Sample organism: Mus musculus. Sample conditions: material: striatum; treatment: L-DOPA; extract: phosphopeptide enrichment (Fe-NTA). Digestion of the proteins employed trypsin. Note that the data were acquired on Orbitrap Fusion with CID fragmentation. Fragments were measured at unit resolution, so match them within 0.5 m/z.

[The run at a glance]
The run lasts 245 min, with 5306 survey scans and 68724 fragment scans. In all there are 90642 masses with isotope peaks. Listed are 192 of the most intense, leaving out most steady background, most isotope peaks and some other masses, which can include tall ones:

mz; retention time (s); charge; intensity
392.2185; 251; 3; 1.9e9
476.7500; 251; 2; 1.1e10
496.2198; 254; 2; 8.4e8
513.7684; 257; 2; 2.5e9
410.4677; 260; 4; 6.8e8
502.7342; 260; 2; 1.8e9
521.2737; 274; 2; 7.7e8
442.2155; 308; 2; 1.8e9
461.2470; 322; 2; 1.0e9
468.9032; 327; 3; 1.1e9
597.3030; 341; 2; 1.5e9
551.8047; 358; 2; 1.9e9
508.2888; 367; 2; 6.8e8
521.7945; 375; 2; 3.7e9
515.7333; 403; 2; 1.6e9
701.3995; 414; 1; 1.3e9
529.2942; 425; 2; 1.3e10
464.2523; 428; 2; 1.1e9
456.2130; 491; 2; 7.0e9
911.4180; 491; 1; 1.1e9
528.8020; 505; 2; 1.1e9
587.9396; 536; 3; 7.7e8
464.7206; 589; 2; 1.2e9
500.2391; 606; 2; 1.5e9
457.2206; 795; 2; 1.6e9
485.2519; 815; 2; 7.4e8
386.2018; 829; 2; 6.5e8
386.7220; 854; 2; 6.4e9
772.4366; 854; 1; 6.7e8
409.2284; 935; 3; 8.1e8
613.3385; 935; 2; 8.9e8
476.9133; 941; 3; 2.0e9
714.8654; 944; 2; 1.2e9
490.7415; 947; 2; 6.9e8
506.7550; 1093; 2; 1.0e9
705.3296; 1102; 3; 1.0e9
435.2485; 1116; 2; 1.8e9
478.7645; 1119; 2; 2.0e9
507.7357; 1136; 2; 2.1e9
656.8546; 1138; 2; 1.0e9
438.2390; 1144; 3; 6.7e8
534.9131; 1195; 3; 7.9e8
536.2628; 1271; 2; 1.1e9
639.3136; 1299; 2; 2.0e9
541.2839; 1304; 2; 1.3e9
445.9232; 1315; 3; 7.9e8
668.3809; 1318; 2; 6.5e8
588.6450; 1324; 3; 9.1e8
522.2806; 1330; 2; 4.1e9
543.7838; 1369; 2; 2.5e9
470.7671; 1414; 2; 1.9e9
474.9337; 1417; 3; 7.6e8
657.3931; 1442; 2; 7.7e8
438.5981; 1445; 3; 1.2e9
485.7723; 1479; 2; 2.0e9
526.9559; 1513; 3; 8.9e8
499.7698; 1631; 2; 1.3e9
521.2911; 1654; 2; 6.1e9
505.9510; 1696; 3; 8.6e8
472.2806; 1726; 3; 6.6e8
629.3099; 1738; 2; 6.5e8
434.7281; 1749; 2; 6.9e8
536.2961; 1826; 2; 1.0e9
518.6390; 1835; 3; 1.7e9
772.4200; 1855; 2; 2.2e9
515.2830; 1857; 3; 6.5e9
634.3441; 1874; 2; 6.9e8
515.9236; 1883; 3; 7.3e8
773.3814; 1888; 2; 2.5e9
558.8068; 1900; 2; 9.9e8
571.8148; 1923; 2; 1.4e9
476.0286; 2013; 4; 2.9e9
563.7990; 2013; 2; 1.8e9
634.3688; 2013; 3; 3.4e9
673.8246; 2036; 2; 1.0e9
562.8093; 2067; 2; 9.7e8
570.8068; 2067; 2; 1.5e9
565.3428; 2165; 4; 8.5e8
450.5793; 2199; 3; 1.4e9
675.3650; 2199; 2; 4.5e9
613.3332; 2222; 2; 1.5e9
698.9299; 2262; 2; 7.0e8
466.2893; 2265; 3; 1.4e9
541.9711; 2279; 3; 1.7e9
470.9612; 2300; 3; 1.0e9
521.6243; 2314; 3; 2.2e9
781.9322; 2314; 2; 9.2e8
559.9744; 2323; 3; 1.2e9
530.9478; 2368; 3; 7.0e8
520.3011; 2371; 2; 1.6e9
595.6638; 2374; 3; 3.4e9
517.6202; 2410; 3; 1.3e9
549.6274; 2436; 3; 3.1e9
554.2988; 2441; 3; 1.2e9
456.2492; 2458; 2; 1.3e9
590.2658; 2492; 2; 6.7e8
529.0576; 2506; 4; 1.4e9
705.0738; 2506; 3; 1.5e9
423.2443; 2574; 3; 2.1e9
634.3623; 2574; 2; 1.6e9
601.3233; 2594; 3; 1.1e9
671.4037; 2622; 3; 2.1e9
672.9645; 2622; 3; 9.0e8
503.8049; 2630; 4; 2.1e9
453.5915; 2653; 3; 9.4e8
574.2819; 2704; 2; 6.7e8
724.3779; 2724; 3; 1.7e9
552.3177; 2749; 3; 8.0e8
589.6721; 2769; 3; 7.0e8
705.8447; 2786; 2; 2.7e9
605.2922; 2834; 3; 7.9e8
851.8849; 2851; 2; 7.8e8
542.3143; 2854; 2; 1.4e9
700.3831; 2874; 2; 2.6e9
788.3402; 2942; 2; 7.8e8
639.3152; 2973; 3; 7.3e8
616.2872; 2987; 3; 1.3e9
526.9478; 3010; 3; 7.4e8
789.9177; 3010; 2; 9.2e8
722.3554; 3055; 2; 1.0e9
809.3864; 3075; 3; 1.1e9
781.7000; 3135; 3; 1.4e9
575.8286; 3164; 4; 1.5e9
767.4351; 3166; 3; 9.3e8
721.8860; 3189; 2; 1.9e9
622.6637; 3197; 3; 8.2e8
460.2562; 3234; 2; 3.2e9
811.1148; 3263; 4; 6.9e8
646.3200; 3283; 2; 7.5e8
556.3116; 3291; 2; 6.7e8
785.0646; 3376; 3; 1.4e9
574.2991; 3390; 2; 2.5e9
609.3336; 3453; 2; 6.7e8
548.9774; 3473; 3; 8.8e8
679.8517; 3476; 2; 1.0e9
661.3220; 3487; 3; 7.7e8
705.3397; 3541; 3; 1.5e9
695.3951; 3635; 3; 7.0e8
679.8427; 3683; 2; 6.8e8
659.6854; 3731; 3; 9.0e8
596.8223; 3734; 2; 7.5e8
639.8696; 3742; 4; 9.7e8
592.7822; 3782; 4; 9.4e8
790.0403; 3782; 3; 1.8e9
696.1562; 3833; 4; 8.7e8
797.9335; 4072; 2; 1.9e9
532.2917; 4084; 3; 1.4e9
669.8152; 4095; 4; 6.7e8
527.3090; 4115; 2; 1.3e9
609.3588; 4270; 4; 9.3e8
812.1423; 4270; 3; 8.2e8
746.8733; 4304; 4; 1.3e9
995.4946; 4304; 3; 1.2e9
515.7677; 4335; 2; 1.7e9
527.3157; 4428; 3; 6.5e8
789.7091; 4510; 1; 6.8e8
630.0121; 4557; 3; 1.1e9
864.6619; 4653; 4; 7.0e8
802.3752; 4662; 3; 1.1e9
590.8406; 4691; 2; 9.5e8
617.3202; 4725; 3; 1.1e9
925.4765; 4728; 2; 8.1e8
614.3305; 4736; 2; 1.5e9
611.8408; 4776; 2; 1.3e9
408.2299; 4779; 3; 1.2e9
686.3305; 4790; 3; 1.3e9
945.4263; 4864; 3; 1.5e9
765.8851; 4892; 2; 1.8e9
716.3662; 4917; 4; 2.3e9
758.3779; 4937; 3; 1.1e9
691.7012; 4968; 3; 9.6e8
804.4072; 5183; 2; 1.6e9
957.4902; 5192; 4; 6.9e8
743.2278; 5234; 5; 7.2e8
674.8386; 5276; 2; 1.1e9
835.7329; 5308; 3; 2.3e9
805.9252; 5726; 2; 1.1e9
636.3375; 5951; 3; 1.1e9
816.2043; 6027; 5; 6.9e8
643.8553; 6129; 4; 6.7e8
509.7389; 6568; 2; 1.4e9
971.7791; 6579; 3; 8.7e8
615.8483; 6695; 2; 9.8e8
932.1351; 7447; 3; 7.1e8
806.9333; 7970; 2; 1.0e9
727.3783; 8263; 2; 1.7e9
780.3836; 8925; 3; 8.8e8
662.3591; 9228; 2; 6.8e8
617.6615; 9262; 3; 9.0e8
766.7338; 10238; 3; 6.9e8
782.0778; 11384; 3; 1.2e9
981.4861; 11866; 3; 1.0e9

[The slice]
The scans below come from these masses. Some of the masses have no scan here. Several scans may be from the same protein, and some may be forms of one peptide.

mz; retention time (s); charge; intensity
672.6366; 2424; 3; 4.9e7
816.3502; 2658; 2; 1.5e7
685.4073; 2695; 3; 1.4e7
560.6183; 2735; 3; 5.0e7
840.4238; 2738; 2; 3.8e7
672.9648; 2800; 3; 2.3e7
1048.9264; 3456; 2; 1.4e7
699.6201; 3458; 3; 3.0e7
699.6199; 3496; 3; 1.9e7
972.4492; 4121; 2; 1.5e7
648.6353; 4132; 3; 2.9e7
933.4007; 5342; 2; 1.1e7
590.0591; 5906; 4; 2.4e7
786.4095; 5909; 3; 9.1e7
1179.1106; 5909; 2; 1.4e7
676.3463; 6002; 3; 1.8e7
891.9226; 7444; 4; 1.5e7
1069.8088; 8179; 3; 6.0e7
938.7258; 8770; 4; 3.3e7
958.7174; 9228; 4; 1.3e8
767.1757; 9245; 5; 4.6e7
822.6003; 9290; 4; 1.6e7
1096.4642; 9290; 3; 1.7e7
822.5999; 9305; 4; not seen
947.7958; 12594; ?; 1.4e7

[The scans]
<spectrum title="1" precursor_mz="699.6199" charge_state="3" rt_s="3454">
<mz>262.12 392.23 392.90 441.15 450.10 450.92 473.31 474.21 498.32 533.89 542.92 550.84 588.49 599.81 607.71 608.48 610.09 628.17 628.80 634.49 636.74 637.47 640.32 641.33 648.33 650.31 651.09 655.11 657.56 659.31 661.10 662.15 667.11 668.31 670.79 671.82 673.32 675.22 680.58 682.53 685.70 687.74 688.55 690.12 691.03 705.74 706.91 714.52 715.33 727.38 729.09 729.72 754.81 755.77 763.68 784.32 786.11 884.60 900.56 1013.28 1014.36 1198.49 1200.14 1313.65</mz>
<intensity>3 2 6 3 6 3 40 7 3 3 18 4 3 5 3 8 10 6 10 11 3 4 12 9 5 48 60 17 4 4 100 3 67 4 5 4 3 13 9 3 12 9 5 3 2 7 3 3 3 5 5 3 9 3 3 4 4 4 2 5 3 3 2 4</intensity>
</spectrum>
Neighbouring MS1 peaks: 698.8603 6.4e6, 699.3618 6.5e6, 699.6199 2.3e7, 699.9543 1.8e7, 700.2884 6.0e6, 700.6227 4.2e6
First choice: [TMT6plex]-GDDAS[Phospho]EEGQN[Deamidated]GSS[Phospho]PK[TMT6plex]
Chance of being right: 0.90
Fragment matches:
473.31,y2
474.21,y2 13C
542.92,y8^2
550.84,b9-98^2
599.81,b9^2
608.48,b10-98^2
636.74,b11-98^2
640.32,y3
667.11,precursor-98^3
680.58,b12-98^2
685.70,b11^2
727.38,y4
763.68,b13-98^2
784.32,y5
1013.28,b7
1014.36,b7 13C
1198.49,b9

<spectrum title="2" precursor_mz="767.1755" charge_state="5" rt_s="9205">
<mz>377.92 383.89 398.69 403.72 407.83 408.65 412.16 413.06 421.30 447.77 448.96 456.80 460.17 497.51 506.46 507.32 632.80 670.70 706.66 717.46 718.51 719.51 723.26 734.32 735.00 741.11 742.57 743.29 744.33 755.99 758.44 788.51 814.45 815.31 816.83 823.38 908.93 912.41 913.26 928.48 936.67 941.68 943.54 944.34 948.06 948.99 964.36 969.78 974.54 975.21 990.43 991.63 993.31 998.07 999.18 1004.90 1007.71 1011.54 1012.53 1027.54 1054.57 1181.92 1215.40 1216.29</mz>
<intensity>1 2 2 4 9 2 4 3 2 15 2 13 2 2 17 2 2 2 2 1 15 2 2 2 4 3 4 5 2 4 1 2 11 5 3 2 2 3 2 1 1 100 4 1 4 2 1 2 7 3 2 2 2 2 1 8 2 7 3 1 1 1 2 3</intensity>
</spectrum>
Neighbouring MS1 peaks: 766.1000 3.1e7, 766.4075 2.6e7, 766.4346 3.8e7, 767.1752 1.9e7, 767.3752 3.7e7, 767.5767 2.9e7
First choice: [TMT6plex]-SPPDQSAVPNT[Phospho]PPST[Phospho]PVK[TMT6plex]LEEDLPQEPTSR
Chance of being right: 0.45
Other contenders: [TMT6plex]-SPPDQSAVPNT[Phospho]PPS[Phospho]TPVK[TMT6plex]LEEDLPQEPTSR (confidence 0.15); [TMT6plex]-SPPDQSAVPNTPPS[Phospho]T[Phospho]PVK[TMT6plex]LEEDLPQEPTSR (confidence 0.10)
Localization is not certain.
Fragment matches for the leading candidate:
407.83,y7^2
456.80,b7^2
460.17,y4
506.46,b8^2
814.45,y7
815.31,y7 13C
912.41,b7
1011.54,b8
1012.53,b8 13C

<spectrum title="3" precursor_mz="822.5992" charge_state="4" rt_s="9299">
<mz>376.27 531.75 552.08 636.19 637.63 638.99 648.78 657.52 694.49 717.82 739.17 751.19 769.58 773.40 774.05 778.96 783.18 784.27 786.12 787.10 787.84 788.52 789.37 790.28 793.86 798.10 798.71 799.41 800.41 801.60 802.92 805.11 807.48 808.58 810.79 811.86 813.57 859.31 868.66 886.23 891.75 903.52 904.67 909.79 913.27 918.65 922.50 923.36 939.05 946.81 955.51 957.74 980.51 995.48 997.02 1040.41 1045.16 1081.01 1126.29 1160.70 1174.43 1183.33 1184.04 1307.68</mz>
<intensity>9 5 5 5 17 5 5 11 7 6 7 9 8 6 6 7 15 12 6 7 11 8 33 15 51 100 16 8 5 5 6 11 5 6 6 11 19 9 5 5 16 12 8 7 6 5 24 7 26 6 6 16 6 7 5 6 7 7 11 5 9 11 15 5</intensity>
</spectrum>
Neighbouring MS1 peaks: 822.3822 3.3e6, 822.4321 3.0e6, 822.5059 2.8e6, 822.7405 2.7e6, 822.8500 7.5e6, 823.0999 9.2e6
First choice: [TMT6plex]-YSDVEVPASVTGHSFAS[Phospho]DGDSGTC[Carbamidomethyl]S[Phospho]PLR
Chance of being right: 0.40
Other contenders: [TMT6plex]-YSDVEVPASVTGHSFAS[Phospho]DGDS[Phospho]GTC[Carbamidomethyl]SPLR (confidence 0.20); [TMT6plex]-YSDVEVPASVTGHSFASDGDS[Phospho]GTC[Carbamidomethyl]S[Phospho]PLR (confidence 0.15); [TMT6plex]-YSDVEVPASVTGHSFASDGDSGT[Phospho]C[Carbamidomethyl]S[Phospho]PLR (confidence 0.10)
Localization is not certain.
Fragment matches for the leading candidate:
657.52,y12-98^2
789.37,y22^3
798.10,precursor-98^4
813.57,y6
903.52,b15^2
922.50,b6
923.36,b6 13C
939.05,b16^2
957.74,y8 or y18-98^2
1126.29,y21-18^2
1160.70,b21-98^2

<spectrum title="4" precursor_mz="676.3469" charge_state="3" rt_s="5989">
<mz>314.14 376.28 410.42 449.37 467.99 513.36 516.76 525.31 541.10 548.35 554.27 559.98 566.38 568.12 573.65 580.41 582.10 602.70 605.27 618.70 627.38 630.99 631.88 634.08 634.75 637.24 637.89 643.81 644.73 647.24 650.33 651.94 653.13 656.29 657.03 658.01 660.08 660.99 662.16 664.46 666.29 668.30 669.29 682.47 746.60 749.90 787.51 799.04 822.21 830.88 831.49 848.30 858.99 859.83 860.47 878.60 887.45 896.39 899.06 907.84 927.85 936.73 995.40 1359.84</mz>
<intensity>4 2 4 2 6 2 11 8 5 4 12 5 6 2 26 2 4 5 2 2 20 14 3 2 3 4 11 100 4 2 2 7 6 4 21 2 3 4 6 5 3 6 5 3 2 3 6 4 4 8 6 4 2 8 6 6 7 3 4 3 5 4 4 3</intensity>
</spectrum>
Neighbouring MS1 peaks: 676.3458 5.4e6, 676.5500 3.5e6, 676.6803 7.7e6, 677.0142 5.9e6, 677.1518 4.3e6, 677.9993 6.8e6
First choice: [TMT6plex]-K[TMT6plex]YS[Phospho]DVEVPASVTGH
Chance of being right: 0.98
Fragment matches:
314.14,y3
410.42,b3-98^2
467.99,b4-98^2
516.76,b4^2
554.27,y6-17
582.10,b6-98^2
630.99,b6^2
643.81,precursor-98^3
668.30,y7
858.99,b12-98^2
887.45,b13-98^2
896.39,y9
936.73,b13^2
995.40,y10
1359.84,b7

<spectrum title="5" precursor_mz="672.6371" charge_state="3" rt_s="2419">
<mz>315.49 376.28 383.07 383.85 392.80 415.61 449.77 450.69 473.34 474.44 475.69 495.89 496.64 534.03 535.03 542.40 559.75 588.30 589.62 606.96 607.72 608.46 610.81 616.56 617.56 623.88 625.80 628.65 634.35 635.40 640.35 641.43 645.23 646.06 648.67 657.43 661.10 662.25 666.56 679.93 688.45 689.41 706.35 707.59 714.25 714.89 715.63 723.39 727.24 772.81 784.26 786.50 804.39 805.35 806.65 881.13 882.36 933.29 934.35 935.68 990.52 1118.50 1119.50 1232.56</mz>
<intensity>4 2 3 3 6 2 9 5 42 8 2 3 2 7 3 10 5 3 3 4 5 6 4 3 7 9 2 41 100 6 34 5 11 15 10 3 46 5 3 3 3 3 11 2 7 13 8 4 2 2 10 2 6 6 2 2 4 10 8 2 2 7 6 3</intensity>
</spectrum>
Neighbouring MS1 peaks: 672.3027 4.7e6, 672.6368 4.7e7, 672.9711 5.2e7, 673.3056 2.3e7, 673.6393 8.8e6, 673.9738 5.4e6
Against scan 1, this peptide measures about 80.95 Da lighter. Shared peaks include that scan's y2 and y5. Moved by the same mass, divided by the ion's charge: that scan's b9^2 to 559.75, b11^2 to 645.23.
First choice: [TMT6plex]-GDDASEEGQNGSS[Phospho]PK[TMT6plex]
Chance of being right: 0.95
Fragment matches:
376.28,y1
449.77,y6^2
473.34,y2
474.44,y2 13C
495.89,b8^2
542.40,y3-98 or y8^2
559.75,b9^2
588.30,b4
606.96,y9^2
645.23,b11^2
714.89,y11^2
723.39,b13-98^2
784.26,y5
804.39,b6
933.29,b7
934.35,b7 13C
990.52,b8
1118.50,b9
1232.56,b10

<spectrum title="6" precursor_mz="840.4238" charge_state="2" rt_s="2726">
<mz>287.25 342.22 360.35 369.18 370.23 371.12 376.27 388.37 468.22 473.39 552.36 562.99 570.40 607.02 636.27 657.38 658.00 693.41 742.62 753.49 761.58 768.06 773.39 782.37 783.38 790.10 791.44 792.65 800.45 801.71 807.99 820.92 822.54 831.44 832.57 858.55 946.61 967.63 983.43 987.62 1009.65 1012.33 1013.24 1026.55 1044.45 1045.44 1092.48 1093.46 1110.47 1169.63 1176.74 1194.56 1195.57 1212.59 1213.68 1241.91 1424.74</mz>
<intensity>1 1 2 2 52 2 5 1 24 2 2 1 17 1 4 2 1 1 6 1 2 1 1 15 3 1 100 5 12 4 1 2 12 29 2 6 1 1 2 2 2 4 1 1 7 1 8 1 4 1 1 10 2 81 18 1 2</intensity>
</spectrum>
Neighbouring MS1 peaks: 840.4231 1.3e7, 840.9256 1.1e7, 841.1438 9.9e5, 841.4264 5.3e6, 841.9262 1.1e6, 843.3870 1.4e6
First choice: [TMT6plex]-GT[Phospho]PAGEGSGSPPK[TMT6plex]
Chance of being right: 0.99
Fragment matches:
370.23,b2-98
371.12,b2-98 13C
376.27,y1
468.22,b2
473.39,y2
570.40,y3
636.27,b4
657.38,y4
791.44,precursor-98^2
801.71,y6
822.54,b6
831.44,precursor-18^2
858.55,y7
987.62,y8
1012.33,b10-98
1013.24,b10-98 13C
1044.45,y9
1045.44,y9 13C
1092.48,b10-18
1093.46,b10-18 13C
1110.47,b10
1194.56,y11-18
1212.59,y11
1213.68,y11 13C

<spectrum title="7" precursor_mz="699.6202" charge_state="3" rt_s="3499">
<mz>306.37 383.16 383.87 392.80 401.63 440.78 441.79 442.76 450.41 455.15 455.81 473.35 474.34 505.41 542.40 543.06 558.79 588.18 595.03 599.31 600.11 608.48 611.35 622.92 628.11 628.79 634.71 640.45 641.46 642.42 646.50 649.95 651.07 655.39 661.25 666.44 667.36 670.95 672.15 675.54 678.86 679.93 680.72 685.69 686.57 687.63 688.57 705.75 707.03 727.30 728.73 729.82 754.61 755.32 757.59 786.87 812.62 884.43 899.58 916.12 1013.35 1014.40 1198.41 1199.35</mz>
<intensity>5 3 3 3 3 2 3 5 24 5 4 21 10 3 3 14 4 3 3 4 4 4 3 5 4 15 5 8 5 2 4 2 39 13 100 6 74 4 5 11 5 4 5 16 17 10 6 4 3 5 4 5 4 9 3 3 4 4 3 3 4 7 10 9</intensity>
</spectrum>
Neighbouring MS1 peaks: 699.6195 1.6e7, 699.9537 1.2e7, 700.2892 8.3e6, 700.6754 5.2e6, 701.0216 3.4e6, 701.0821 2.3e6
The same precursor as scan 1. Recurring here: scan 1's b7, b9, b11^2, y2, y3 and y8^2.
First choice: [TMT6plex]-GDDAS[Phospho]EEGQN[Deamidated]GSS[Phospho]PK[TMT6plex]
Chance of being right: 0.90
Fragment matches:
450.41,y6^2
473.35,y2
542.40,y3-98
543.06,y8^2
588.18,b4
608.48,b10-98^2
622.92,y10-98^2
640.45,y3
667.36,precursor-98^3
685.69,b11^2
686.57,y5-98
755.32,b5 or y11^2
884.43,b6
899.58,y6
1013.35,b7
1198.41,b9
1199.35,b9 13C

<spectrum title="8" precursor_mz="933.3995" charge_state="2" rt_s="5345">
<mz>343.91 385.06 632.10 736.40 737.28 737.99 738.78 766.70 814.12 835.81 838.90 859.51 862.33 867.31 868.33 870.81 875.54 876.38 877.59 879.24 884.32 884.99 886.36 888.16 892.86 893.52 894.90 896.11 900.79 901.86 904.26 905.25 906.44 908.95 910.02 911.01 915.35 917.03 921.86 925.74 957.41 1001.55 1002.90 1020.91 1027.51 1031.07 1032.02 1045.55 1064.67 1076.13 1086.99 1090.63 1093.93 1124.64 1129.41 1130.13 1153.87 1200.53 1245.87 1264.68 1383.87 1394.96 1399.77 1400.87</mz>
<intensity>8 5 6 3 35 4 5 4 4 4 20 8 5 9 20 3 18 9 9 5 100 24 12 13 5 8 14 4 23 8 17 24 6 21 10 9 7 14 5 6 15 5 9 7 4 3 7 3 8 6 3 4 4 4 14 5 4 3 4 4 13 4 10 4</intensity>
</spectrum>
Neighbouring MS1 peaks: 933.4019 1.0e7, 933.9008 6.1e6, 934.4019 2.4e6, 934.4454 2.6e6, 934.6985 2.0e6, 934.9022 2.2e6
First choice: [TMT6plex]-SFASDGDS[Phospho]GTC[Carbamidomethyl]SPLR
Chance of being right: 0.25
Other contenders: [TMT6plex]-SFASDGDSGTC[Carbamidomethyl]S[Phospho]PLR (confidence 0.20); [TMT6plex]-SFASDGDSGT[Phospho]C[Carbamidomethyl]SPLR (confidence 0.05)
Localization is not certain.
Fragment matches for the leading candidate:
385.06,y3
632.10,y5
737.28,b5
859.51,y8-98
884.32,precursor-98^2
957.41,y8
1129.41,y10

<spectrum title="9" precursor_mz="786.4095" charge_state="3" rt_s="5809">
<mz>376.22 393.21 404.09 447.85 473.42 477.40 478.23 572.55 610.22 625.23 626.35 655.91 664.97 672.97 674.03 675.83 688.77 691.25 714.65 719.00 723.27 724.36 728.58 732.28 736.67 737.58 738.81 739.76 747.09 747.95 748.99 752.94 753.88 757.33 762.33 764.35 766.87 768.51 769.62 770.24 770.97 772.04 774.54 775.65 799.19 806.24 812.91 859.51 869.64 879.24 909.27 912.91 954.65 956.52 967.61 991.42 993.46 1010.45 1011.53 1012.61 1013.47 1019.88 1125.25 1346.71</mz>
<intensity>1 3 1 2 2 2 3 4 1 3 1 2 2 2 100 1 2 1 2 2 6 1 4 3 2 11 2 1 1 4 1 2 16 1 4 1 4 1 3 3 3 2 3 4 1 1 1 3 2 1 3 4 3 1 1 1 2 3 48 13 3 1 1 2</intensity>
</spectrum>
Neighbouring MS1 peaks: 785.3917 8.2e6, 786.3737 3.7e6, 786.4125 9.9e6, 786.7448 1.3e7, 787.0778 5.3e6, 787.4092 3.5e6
First choice: [TMT6plex]-SPPDQSAVPNT[Phospho]PPSTPVK[TMT6plex]
Chance of being right: 0.85
Fragment matches:
572.55,y3
664.97,y10-18^2
674.03,y10^2
737.58,b5-17
954.65,y7
1011.53,b8
1012.61,b8 13C
1346.71,y10

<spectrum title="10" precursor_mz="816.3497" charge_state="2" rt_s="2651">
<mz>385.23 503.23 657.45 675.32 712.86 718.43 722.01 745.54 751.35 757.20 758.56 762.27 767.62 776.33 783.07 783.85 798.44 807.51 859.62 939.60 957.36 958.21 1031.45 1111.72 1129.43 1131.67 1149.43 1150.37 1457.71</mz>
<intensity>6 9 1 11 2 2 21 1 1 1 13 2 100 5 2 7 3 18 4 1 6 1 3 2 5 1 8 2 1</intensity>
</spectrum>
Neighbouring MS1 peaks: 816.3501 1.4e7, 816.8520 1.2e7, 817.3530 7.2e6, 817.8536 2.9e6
First choice: [TMT6plex]-ASDGDSGTC[Carbamidomethyl]S[Phospho]PLR
Chance of being right: 0.80
Other contenders: [TMT6plex]-ASDGDSGT[Phospho]C[Carbamidomethyl]SPLR (confidence 0.10)
Localization is not certain.
Fragment matches for the leading candidate:
385.23,y3
503.23,b3
675.32,b5
762.27,b6
767.62,precursor-98^2
807.51,precursor-18^2
957.36,y8
958.21,y8 13C
1031.45,y10-98
1129.43,y10
1149.43,b10-98
1150.37,b10-98 13C

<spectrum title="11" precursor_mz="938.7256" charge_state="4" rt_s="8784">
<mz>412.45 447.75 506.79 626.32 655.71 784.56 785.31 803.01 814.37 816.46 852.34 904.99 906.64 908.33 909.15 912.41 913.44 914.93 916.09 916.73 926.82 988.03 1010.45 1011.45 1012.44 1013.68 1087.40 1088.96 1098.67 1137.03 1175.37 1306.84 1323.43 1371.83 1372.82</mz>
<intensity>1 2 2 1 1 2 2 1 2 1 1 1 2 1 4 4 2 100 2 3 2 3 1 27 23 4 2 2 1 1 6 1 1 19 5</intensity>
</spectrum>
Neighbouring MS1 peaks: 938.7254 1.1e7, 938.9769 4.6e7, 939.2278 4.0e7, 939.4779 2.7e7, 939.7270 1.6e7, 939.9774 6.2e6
First choice: [TMT6plex]-SPPDQSAVPNTPPSTPVK[TMT6plex]LEEDLPQEPTS[Phospho]R
Chance of being right: 0.20
Other contenders: [TMT6plex]-SPPDQSAVPNTPPST[Phospho]PVK[TMT6plex]LEEDLPQEPTSR (confidence 0.15); [TMT6plex]-SPPDQSAVPNTPPSTPVK[TMT6plex]LEEDLPQEPT[Phospho]SR (confidence 0.10); [TMT6plex]-SPPDQSAVPNT[Phospho]PPSTPVK[TMT6plex]LEEDLPQEPTSR (confidence 0.05)
Localization is not certain.
Fragment matches for the leading candidate:
912.41,b7
913.44,b7 13C
926.82,y14-98^2
1011.45,b8

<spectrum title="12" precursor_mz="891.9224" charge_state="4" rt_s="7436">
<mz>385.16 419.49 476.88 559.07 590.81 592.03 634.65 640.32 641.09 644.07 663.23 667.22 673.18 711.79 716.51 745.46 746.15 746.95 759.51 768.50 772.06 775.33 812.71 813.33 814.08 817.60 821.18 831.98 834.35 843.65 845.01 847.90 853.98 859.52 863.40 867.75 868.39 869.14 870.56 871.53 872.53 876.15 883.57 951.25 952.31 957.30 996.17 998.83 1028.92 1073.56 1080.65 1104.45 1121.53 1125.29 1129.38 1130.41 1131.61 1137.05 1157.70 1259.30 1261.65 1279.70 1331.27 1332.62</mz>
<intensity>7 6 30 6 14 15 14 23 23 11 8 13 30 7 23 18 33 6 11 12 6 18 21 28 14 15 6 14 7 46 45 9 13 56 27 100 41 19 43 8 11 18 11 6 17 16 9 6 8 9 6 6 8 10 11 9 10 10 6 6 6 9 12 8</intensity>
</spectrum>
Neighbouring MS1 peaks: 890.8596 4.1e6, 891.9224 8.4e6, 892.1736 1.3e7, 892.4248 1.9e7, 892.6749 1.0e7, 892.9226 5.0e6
First choice: [TMT6plex]-K[TMT6plex]YSDVEVPASVTGHSFASDGDSGTC[Carbamidomethyl]S[Phospho]PLR
Chance of being right: 0.90
Other contenders: [TMT6plex]-K[TMT6plex]YSDVEVPASVTGHSFASDGDSGT[Phospho]C[Carbamidomethyl]SPLR (confidence 0.05)
Localization is not certain.
Fragment matches for the leading candidate:
385.16,y3
419.49,b3^2
476.88,b4^2
590.81,b6^2
592.03,y16^3
640.32,b7^2
775.33,y14^2
813.33,y6
817.60,b11^2
831.98,b20^3
859.52,y8-98
867.75,precursor-98^4
868.39,b12^2
870.56,y7
871.53,y7 13C
957.30,y8
1129.38,y10
1130.41,y10 13C
1261.65,b7-18
1279.70,b7
1331.27,y12

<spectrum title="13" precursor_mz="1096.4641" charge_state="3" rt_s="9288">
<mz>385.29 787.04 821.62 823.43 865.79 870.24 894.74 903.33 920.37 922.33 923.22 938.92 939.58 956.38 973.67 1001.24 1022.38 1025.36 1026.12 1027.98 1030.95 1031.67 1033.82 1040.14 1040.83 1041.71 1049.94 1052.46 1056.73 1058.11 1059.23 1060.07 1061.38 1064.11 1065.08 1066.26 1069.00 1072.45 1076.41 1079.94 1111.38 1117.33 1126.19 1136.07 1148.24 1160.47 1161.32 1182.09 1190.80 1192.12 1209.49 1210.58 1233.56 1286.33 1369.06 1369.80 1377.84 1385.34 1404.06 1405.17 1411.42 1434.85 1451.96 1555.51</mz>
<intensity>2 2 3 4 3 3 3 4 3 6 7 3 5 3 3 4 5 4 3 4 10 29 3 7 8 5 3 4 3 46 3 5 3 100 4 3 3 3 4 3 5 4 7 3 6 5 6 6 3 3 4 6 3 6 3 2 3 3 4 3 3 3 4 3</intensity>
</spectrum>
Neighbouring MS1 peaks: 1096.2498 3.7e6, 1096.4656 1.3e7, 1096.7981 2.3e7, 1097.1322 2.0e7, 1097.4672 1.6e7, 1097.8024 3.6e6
First choice: [TMT6plex]-YSDVEVPASVTGHSFAS[Phospho]DGDSGTC[Carbamidomethyl]S[Phospho]PLR
Chance of being right: 0.55
Other contenders: [TMT6plex]-YSDVEVPASVTGHS[Phospho]FASDGDSGTC[Carbamidomethyl]S[Phospho]PLR (confidence 0.25); [TMT6plex]-YSDVEVPASVTGHSFAS[Phospho]DGDSGT[Phospho]C[Carbamidomethyl]SPLR (confidence 0.05)
Localization is not certain.
Fragment matches for the leading candidate:
385.29,y3
823.43,b5
870.24,y7
922.33,b6
938.92,b16^2
973.67,b17-98^2
1030.95,b18-98^2
1064.11,precursor-98^3
1072.45,y9
1079.94,b18^2
1111.38,y10-18
1117.33,b20-98^2
1209.49,b21^2
1377.84,b11
1411.42,y12
1434.85,b12

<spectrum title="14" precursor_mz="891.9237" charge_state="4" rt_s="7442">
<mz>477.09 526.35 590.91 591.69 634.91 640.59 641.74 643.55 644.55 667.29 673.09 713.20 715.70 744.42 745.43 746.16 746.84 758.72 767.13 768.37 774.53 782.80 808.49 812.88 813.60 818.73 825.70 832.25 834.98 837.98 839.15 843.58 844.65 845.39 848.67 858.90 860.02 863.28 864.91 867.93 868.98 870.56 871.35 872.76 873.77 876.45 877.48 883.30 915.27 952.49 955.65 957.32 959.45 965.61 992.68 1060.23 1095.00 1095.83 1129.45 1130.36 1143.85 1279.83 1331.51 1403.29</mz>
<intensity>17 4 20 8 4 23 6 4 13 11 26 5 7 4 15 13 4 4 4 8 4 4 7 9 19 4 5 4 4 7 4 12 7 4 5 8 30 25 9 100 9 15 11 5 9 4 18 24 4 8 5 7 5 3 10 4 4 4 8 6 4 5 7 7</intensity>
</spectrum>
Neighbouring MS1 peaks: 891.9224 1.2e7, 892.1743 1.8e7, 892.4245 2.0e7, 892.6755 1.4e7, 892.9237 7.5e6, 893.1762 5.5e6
The same precursor as scan 12 and at about the same time. Recurring here: that scan's b4^2, b6^2, b7, b7^2, y6, y7, y10 and y12.
First choice: [TMT6plex]-K[TMT6plex]YSDVEVPASVTGHSFASDGDSGTC[Carbamidomethyl]S[Phospho]PLR
Chance of being right: 0.75
Other contenders: [TMT6plex]-K[TMT6plex]YSDVEVPASVTGHSFASDGDS[Phospho]GTC[Carbamidomethyl]SPLR (confidence 0.10); [TMT6plex]-K[TMT6plex]YSDVEVPASVTGHSFASDGDSGT[Phospho]C[Carbamidomethyl]SPLR (confidence 0.10)
Localization is not certain.
Fragment matches for the leading candidate:
477.09,b4^2
590.91,b6^2
640.59,b7^2
673.09,b15^3
812.88,b19^3
813.60,y6
867.93,precursor-98^4
870.56,y7
1129.45,y10
1130.36,y10 13C
1279.83,b7
1331.51,y12

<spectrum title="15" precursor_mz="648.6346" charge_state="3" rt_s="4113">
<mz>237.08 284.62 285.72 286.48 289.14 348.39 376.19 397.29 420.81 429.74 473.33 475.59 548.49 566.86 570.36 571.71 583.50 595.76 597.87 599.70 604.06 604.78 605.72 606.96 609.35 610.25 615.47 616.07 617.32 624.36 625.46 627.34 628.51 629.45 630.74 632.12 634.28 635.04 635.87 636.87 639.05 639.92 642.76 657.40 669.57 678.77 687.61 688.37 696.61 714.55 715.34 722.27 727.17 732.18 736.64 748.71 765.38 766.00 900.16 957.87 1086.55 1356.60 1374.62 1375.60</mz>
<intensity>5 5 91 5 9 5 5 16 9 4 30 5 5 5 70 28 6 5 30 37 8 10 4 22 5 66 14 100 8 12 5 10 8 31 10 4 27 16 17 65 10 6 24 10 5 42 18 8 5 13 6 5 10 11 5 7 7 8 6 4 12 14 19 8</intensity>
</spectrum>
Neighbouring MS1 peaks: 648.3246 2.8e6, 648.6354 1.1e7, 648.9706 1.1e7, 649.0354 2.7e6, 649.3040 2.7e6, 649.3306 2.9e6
Relative to scan 6, this peptide measures about 264.05 Da heavier. Shared peaks include scan 6's y2, y3 and y4. Moved by the same mass: scan 6's b6 to 1086.55 (b8 here), b10 to 1374.62 (b12 here).
First choice: [TMT6plex]-S[Phospho]PGT[Phospho]PAGEGSGSPPK[TMT6plex]
Chance of being right: 0.95
Fragment matches:
285.72,y3^2
397.29,b1
420.81,y7-18^2
429.74,y7^2
473.33,y2
566.86,b10-98^2
570.36,y3
597.87,y11-18^2
606.96,y11^2 or b10-18^2
634.28,b4-98
639.05,b12-98^2
642.76,precursor-18^3
657.40,y4
678.77,b12-18^2
687.61,b13-98^2
714.55,y5
1086.55,b8
1356.60,b12-18
1374.62,b12
1375.60,b12 13C

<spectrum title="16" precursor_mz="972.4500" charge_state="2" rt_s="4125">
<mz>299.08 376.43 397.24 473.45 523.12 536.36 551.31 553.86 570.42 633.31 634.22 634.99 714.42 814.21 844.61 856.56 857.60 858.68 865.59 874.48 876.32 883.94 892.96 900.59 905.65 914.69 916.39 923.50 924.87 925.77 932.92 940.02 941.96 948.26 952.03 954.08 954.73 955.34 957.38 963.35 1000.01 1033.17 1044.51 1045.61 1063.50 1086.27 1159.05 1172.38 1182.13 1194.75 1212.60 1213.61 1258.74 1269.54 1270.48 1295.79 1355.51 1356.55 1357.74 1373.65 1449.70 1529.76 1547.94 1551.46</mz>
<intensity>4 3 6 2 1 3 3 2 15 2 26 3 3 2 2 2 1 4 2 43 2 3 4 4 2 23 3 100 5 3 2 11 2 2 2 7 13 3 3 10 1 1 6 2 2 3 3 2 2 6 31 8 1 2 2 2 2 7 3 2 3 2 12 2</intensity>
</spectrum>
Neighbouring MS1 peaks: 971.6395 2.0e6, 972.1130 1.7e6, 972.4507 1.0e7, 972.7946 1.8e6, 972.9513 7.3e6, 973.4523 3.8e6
Same neutral mass as scan 15, at another charge and at about the same time. The peaks in common include that scan's b1, y2 and y3.
First choice: [TMT6plex]-S[Phospho]PGT[Phospho]PAGEGSGSPPK[TMT6plex]
Chance of being right: 0.99
Fragment matches:
376.43,y1
397.24,b1
473.45,y2
551.31,b3
570.42,y3
634.22,b4-98
858.68,y7
900.59,b6
923.50,precursor-98^2
957.38,b7
963.35,precursor-18^2
1044.51,y9
1194.75,y11-18
1212.60,y11
1213.61,y11 13C
1269.54,b11-18
1270.48,b11-18 13C
1295.79,y12-98
1356.55,b12-18
1357.74,b12-18 13C
1373.65,b13-98
1449.70,y14-98
1547.94,y14

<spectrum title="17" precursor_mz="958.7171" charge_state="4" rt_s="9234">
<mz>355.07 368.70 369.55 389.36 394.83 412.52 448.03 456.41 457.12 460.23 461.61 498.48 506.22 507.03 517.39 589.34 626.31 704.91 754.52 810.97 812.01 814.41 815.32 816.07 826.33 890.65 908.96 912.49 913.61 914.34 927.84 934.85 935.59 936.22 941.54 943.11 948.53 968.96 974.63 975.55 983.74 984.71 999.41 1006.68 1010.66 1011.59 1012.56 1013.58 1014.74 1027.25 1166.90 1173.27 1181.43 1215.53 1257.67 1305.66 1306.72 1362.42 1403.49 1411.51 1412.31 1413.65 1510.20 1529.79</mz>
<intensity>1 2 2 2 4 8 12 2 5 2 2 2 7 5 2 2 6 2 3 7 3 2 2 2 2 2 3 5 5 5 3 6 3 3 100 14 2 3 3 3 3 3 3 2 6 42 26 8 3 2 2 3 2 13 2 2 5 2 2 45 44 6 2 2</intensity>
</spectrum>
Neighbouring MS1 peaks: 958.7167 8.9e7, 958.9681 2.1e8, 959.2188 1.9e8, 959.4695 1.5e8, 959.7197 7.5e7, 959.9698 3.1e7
First choice: [TMT6plex]-SPPDQSAVPNT[Phospho]PPST[Phospho]PVK[TMT6plex]LEEDLPQEPTSR
Chance of being right: 0.65
Other contenders: [TMT6plex]-SPPDQSAVPNT[Phospho]PPS[Phospho]TPVK[TMT6plex]LEEDLPQEPTSR (confidence 0.20); [TMT6plex]-SPPDQSAVPNTPPS[Phospho]T[Phospho]PVK[TMT6plex]LEEDLPQEPTSR (confidence 0.10)
Localization is not certain.
Fragment matches for the leading candidate:
448.03,b7-18^2
460.23,y4
589.34,y5
626.31,b4
754.52,b5
912.49,b7
941.54,y22^3 or y23-98^3
1011.59,b8
1012.56,b8 13C
1215.53,y19^2
1411.51,y22^2
1413.65,y12

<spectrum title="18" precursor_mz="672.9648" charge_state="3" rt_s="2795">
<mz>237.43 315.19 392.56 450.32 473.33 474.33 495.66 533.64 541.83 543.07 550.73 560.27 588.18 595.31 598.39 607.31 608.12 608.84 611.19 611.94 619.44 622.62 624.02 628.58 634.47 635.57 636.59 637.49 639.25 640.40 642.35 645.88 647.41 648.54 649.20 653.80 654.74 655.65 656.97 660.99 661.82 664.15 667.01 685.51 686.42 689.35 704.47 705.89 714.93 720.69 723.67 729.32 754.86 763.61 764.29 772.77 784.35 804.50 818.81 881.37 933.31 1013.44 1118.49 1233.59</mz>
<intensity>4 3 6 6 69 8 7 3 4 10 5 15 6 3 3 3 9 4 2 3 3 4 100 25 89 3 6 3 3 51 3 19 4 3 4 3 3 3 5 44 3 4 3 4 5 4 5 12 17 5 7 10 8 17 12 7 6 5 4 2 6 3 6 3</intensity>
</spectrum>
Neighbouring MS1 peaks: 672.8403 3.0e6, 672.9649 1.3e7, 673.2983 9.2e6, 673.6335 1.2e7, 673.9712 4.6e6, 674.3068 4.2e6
Compared with scan 1, the neutral mass is about 79.97 Da lighter. The peaks in common include scan 1's b7 and y2. Shifted by that mass: that scan's y3 to 560.27, y4 to 647.41, y5 to 704.47.
First choice: [TMT6plex]-GDDAS[Phospho]EEGQN[Deamidated]GSSPK[TMT6plex]
Chance of being right: 0.60
Fragment matches:
473.33,y2
543.07,y3-17
550.73,b9-98^2
560.27,y3
588.18,b4
608.12,b10-98^2
640.40,precursor-98^3
647.41,y4
704.47,y5
714.93,y11^2
723.67,b13-98^2
729.32,b12^2
763.61,b13-18^2
1013.44,b7

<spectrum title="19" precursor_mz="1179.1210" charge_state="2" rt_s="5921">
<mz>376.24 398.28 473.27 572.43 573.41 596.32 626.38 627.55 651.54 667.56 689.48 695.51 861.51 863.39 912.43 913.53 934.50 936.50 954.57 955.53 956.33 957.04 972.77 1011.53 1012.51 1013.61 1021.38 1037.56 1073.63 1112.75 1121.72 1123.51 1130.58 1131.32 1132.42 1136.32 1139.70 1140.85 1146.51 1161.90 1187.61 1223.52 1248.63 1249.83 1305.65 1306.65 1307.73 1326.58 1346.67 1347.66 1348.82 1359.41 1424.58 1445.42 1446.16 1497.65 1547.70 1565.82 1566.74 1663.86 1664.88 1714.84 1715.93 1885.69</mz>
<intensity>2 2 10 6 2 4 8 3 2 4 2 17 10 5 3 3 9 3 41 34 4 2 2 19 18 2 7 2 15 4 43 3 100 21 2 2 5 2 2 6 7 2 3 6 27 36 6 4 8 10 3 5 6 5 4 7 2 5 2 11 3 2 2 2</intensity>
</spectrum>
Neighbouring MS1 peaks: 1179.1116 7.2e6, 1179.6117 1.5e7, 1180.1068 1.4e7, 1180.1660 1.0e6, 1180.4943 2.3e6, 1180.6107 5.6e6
Same neutral mass as scan 9, at another charge, but 2 min later. Shared peaks include that scan's b8, y3, y7 and y10.
First choice: [TMT6plex]-SPPDQSAVPNT[Phospho]PPSTPVK[TMT6plex]
Chance of being right: 0.85
Fragment matches:
376.24,y1
572.43,y3
573.41,y3 13C
626.38,b4
627.55,b4 13C
912.43,b7
936.50,y7-18
954.57,y7
1011.53,b8
1037.56,y8-98
1130.58,precursor-98^2
1248.63,y10-98
1305.65,b11-98
1346.67,y10
1347.66,y11-98
1348.82,y11-98 13C
1714.84,y14-17
1715.93,y14-17 13C

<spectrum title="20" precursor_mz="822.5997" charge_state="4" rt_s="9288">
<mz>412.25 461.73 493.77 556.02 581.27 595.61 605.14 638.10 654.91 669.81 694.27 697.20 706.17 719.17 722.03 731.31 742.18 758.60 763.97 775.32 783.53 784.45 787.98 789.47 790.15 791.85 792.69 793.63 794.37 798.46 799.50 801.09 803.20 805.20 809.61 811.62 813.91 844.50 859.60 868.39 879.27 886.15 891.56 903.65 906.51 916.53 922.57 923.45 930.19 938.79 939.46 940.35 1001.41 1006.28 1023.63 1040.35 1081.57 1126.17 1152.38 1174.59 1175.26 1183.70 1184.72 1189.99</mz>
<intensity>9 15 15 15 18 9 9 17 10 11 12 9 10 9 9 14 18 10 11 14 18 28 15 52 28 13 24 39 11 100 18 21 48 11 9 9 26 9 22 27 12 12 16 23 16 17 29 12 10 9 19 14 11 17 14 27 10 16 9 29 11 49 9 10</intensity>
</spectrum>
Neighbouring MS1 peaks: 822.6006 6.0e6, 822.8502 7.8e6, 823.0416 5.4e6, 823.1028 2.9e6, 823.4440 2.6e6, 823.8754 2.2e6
First choice: [TMT6plex]-YSDVEVPASVTGHSFASDGDS[Phospho]GTC[Carbamidomethyl]S[Phospho]PLR
Chance of being right: 0.45
Other contenders: [TMT6plex]-YSDVEVPASVTGHSFASDGDSGT[Phospho]C[Carbamidomethyl]S[Phospho]PLR (confidence 0.35); [TMT6plex]-YSDVEVPASVTGHSFAS[Phospho]DGDSGTC[Carbamidomethyl]S[Phospho]PLR (confidence 0.05)
Localization is not certain.
Fragment matches for the leading candidate:
694.27,b4 or y5-18
789.47,y22^3
798.46,precursor-98^4
903.65,b15^2
922.57,b6
923.45,b6 13C
939.46,y8-98 or b16^2
1006.28,y18^2
1126.17,b20^2 or y21-18^2
1152.38,y9
1183.70,y22^2

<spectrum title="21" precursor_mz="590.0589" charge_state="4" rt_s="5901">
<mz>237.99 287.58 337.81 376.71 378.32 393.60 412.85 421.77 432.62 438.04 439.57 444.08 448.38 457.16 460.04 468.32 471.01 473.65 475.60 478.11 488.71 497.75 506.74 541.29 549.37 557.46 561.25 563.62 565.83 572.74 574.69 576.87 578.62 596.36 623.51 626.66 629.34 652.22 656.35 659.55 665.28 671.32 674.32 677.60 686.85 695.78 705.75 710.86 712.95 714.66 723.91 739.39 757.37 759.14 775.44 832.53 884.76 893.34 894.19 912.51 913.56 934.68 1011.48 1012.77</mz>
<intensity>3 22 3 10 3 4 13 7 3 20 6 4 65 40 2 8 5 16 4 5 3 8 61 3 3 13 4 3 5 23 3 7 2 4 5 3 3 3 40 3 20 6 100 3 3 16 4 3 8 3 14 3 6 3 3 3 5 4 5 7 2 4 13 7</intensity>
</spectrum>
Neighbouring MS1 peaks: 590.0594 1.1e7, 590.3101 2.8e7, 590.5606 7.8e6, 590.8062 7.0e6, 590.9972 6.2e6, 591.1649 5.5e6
First choice: [TMT6plex]-SPPDQSAVPNTPPST[Phospho]PVK[TMT6plex]
Chance of being right: 0.40
Other contenders: [TMT6plex]-SPPDQSAVPNT[Phospho]PPSTPVK[TMT6plex] (confidence 0.35); [TMT6plex]-SPPDQSAVPNTPPS[Phospho]TPVK[TMT6plex] (confidence 0.15)
Localization is not certain.
Fragment matches for the leading candidate:
457.16,b7^2
475.60,y2
572.74,y3
665.28,y10-18^2
674.32,y10^2
759.14,y12^2
912.51,b7
913.56,b7 13C
1011.48,b8

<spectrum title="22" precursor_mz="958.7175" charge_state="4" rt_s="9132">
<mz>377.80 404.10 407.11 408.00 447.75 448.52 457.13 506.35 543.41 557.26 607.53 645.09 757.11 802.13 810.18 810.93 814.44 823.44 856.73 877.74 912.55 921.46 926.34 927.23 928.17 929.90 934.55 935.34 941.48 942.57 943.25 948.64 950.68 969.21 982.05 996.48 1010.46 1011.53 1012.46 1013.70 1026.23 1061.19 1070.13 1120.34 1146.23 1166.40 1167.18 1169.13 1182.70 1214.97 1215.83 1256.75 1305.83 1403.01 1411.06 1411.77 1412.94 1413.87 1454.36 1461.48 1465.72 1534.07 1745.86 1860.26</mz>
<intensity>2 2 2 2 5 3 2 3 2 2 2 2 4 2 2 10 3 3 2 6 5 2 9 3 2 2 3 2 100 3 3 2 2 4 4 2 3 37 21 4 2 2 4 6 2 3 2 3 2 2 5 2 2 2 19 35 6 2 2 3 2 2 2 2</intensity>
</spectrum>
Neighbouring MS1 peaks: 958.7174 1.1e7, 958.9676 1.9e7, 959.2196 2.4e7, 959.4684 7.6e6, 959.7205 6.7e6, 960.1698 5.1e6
First choice: [TMT6plex]-SPPDQSAVPNT[Phospho]PPST[Phospho]PVK[TMT6plex]LEEDLPQEPTSR
Chance of being right: 0.40
Other contenders: [TMT6plex]-SPPDQSAVPNT[Phospho]PPS[Phospho]TPVK[TMT6plex]LEEDLPQEPTSR (confidence 0.20); [TMT6plex]-SPPDQSAVPNT[Phospho]PPSTPVK[TMT6plex]LEEDLPQEPTS[Phospho]R (confidence 0.15); [TMT6plex]-SPPDQSAVPNT[Phospho]PPSTPVK[TMT6plex]LEEDLPQEPT[Phospho]SR (confidence 0.05)
Localization is not certain.
Fragment matches for the leading candidate:
814.44,y7
823.44,b6-18
912.55,b7
941.48,y22^3
982.05,b16^2
1011.53,b8
1012.46,b8 13C
1411.06,y22^2

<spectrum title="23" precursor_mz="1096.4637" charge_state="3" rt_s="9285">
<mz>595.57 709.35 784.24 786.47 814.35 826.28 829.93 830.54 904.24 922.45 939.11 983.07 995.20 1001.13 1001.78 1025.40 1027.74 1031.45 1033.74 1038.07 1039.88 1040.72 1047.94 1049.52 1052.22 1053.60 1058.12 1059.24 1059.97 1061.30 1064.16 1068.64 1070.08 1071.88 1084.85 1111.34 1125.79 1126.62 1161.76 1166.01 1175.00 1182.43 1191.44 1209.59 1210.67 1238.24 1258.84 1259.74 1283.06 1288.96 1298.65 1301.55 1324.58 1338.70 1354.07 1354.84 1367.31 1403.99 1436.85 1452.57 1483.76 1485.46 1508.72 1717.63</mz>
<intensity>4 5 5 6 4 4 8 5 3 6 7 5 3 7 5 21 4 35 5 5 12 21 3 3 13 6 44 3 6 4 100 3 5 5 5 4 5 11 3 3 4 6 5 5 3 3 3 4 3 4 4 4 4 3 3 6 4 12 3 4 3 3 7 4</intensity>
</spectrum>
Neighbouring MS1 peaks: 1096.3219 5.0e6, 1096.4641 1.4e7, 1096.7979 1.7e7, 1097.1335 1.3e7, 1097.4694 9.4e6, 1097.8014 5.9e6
First choice: [TMT6plex]-YSDVEVPASVTGHSFASDGDS[Phospho]GTC[Carbamidomethyl]S[Phospho]PLR
Chance of being right: 0.50
Other contenders: [TMT6plex]-YSDVEVPASVTGHSFASDGDSGT[Phospho]C[Carbamidomethyl]S[Phospho]PLR (confidence 0.20); [TMT6plex]-YSDVEVPASVTGHSFAS[Phospho]DGDSGTC[Carbamidomethyl]S[Phospho]PLR (confidence 0.05); [TMT6plex]-YSDVEVPASVTGHSFASDGDS[Phospho]GT[Phospho]C[Carbamidomethyl]SPLR (confidence 0.05)
Localization is not certain.
Fragment matches for the leading candidate:
829.93,b14^2
922.45,b6
1031.45,b18-18^2 or b18-17^2
1039.88,b18^2
1064.16,precursor-98^3
1068.64,b19^2
1111.34,y10-98
1191.44,y10-18
1238.24,b22^2
1324.58,y11

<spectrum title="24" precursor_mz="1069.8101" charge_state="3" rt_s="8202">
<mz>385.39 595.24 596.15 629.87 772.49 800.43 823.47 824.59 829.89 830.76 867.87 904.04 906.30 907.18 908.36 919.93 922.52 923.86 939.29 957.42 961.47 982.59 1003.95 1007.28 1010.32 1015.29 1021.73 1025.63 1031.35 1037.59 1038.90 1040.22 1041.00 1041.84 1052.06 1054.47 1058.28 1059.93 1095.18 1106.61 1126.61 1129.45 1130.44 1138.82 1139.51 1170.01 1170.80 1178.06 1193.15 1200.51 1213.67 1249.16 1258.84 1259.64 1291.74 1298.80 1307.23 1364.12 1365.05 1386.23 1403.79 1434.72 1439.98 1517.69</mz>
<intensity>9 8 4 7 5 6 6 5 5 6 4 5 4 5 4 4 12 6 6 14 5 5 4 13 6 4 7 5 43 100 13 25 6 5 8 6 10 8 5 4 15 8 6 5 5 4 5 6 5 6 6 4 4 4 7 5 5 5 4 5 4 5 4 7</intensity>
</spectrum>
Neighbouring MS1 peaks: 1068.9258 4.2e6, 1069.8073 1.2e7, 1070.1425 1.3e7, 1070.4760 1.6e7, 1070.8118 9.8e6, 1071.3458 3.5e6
Against scan 12, this peptide measures about 357.25 Da lighter. Recurring here: scan 12's y3, y8 and y10. Shifted by that mass: that scan's b7 to 922.52 (b6 here).
First choice: [TMT6plex]-YSDVEVPASVTGHSFASDGDSGTC[Carbamidomethyl]S[Phospho]PLR
Chance of being right: 0.80
Other contenders: [TMT6plex]-YSDVEVPASVTGHSFASDGDSGT[Phospho]C[Carbamidomethyl]SPLR (confidence 0.10); [TMT6plex]-YSDVEVPASVTGHSFASDGDS[Phospho]GTC[Carbamidomethyl]SPLR (confidence 0.05)
Localization is not certain.
Fragment matches for the leading candidate:
385.39,y3
595.24,b3
596.15,b3 13C
772.49,y7-98
823.47,b5
922.52,b6
957.42,y8
982.59,b17^2
1007.28,y19-18^2 or y19-17^2
1031.35,y10-98 or b18-18^2
1037.59,precursor-98^3
1040.22,b18^2
1054.47,y9-18
1059.93,y20^2 or b19-18^2
1129.45,y10
1130.44,y10 13C
1193.15,y23^2
1307.23,y25^2
1434.72,b12

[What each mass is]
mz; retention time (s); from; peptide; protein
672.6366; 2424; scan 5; [TMT6plex]-GDDASEEGQNGSS[Phospho]PK[TMT6plex]; Add1
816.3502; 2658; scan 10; [TMT6plex]-ASDGDSGTC[Carbamidomethyl]S[Phospho]PLR (site uncertain); Add1
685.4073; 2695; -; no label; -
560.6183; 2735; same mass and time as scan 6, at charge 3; [TMT6plex]-GT[Phospho]PAGEGSGSPPK[TMT6plex]; Add1
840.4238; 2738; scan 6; [TMT6plex]-GT[Phospho]PAGEGSGSPPK[TMT6plex]; Add1
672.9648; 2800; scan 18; [TMT6plex]-GDDAS[Phospho]EEGQN[Deamidated]GSSPK[TMT6plex] (uncertain); Add1, if the peptide is right
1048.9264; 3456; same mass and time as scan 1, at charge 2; [TMT6plex]-GDDAS[Phospho]EEGQN[Deamidated]GSS[Phospho]PK[TMT6plex]; Add1
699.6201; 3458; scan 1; [TMT6plex]-GDDAS[Phospho]EEGQN[Deamidated]GSS[Phospho]PK[TMT6plex]; Add1
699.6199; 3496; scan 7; [TMT6plex]-GDDAS[Phospho]EEGQN[Deamidated]GSS[Phospho]PK[TMT6plex]; Add1
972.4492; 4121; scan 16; [TMT6plex]-S[Phospho]PGT[Phospho]PAGEGSGSPPK[TMT6plex]; Add1
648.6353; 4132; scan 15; [TMT6plex]-S[Phospho]PGT[Phospho]PAGEGSGSPPK[TMT6plex]; Add1
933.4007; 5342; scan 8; [TMT6plex]-SFASDGDS[Phospho]GTC[Carbamidomethyl]SPLR (only a guess); Add1, if the peptide is right
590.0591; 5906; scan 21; [TMT6plex]-SPPDQSAVPNTPPST[Phospho]PVK[TMT6plex] (site uncertain); Add1
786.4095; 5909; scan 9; [TMT6plex]-SPPDQSAVPNT[Phospho]PPSTPVK[TMT6plex]; Add1
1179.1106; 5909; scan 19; [TMT6plex]-SPPDQSAVPNT[Phospho]PPSTPVK[TMT6plex]; Add1
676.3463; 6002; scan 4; [TMT6plex]-K[TMT6plex]YS[Phospho]DVEVPASVTGH; Add1
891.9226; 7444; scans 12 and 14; [TMT6plex]-K[TMT6plex]YSDVEVPASVTGHSFASDGDSGTC[Carbamidomethyl]S[Phospho]PLR (site uncertain); Add1
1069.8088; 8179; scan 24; [TMT6plex]-YSDVEVPASVTGHSFASDGDSGTC[Carbamidomethyl]S[Phospho]PLR (site uncertain); Add1
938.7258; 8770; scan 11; [TMT6plex]-SPPDQSAVPNTPPSTPVK[TMT6plex]LEEDLPQEPTS[Phospho]R (only a guess); Add1, if the peptide is right
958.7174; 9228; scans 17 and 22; [TMT6plex]-SPPDQSAVPNT[Phospho]PPST[Phospho]PVK[TMT6plex]LEEDLPQEPTSR (site uncertain); Add1
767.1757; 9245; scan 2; [TMT6plex]-SPPDQSAVPNT[Phospho]PPST[Phospho]PVK[TMT6plex]LEEDLPQEPTSR (only a guess); Add1, if the peptide is right
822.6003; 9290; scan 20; [TMT6plex]-YSDVEVPASVTGHSFASDGDS[Phospho]GTC[Carbamidomethyl]S[Phospho]PLR (site uncertain); Add1
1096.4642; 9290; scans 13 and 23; [TMT6plex]-YSDVEVPASVTGHSFAS[Phospho]DGDSGTC[Carbamidomethyl]S[Phospho]PLR (site uncertain); Add1
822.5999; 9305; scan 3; [TMT6plex]-YSDVEVPASVTGHSFAS[Phospho]DGDSGTC[Carbamidomethyl]S[Phospho]PLR (site uncertain); Add1
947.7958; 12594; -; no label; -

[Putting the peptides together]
- Scans 1, 3, 4, 5, 6, 7, 9, 10, 12, 13, 14, 15, 16, 17, 19, 20, 21, 23 and 24: 9 peptides of Alpha-adducin (Add1, Q9QYC0). These scans cover residues 355-369, 406-434, 453-467 and 600-629 of its 735 residues. Scans 2, 8, 11, 18 and 22 may belong here too.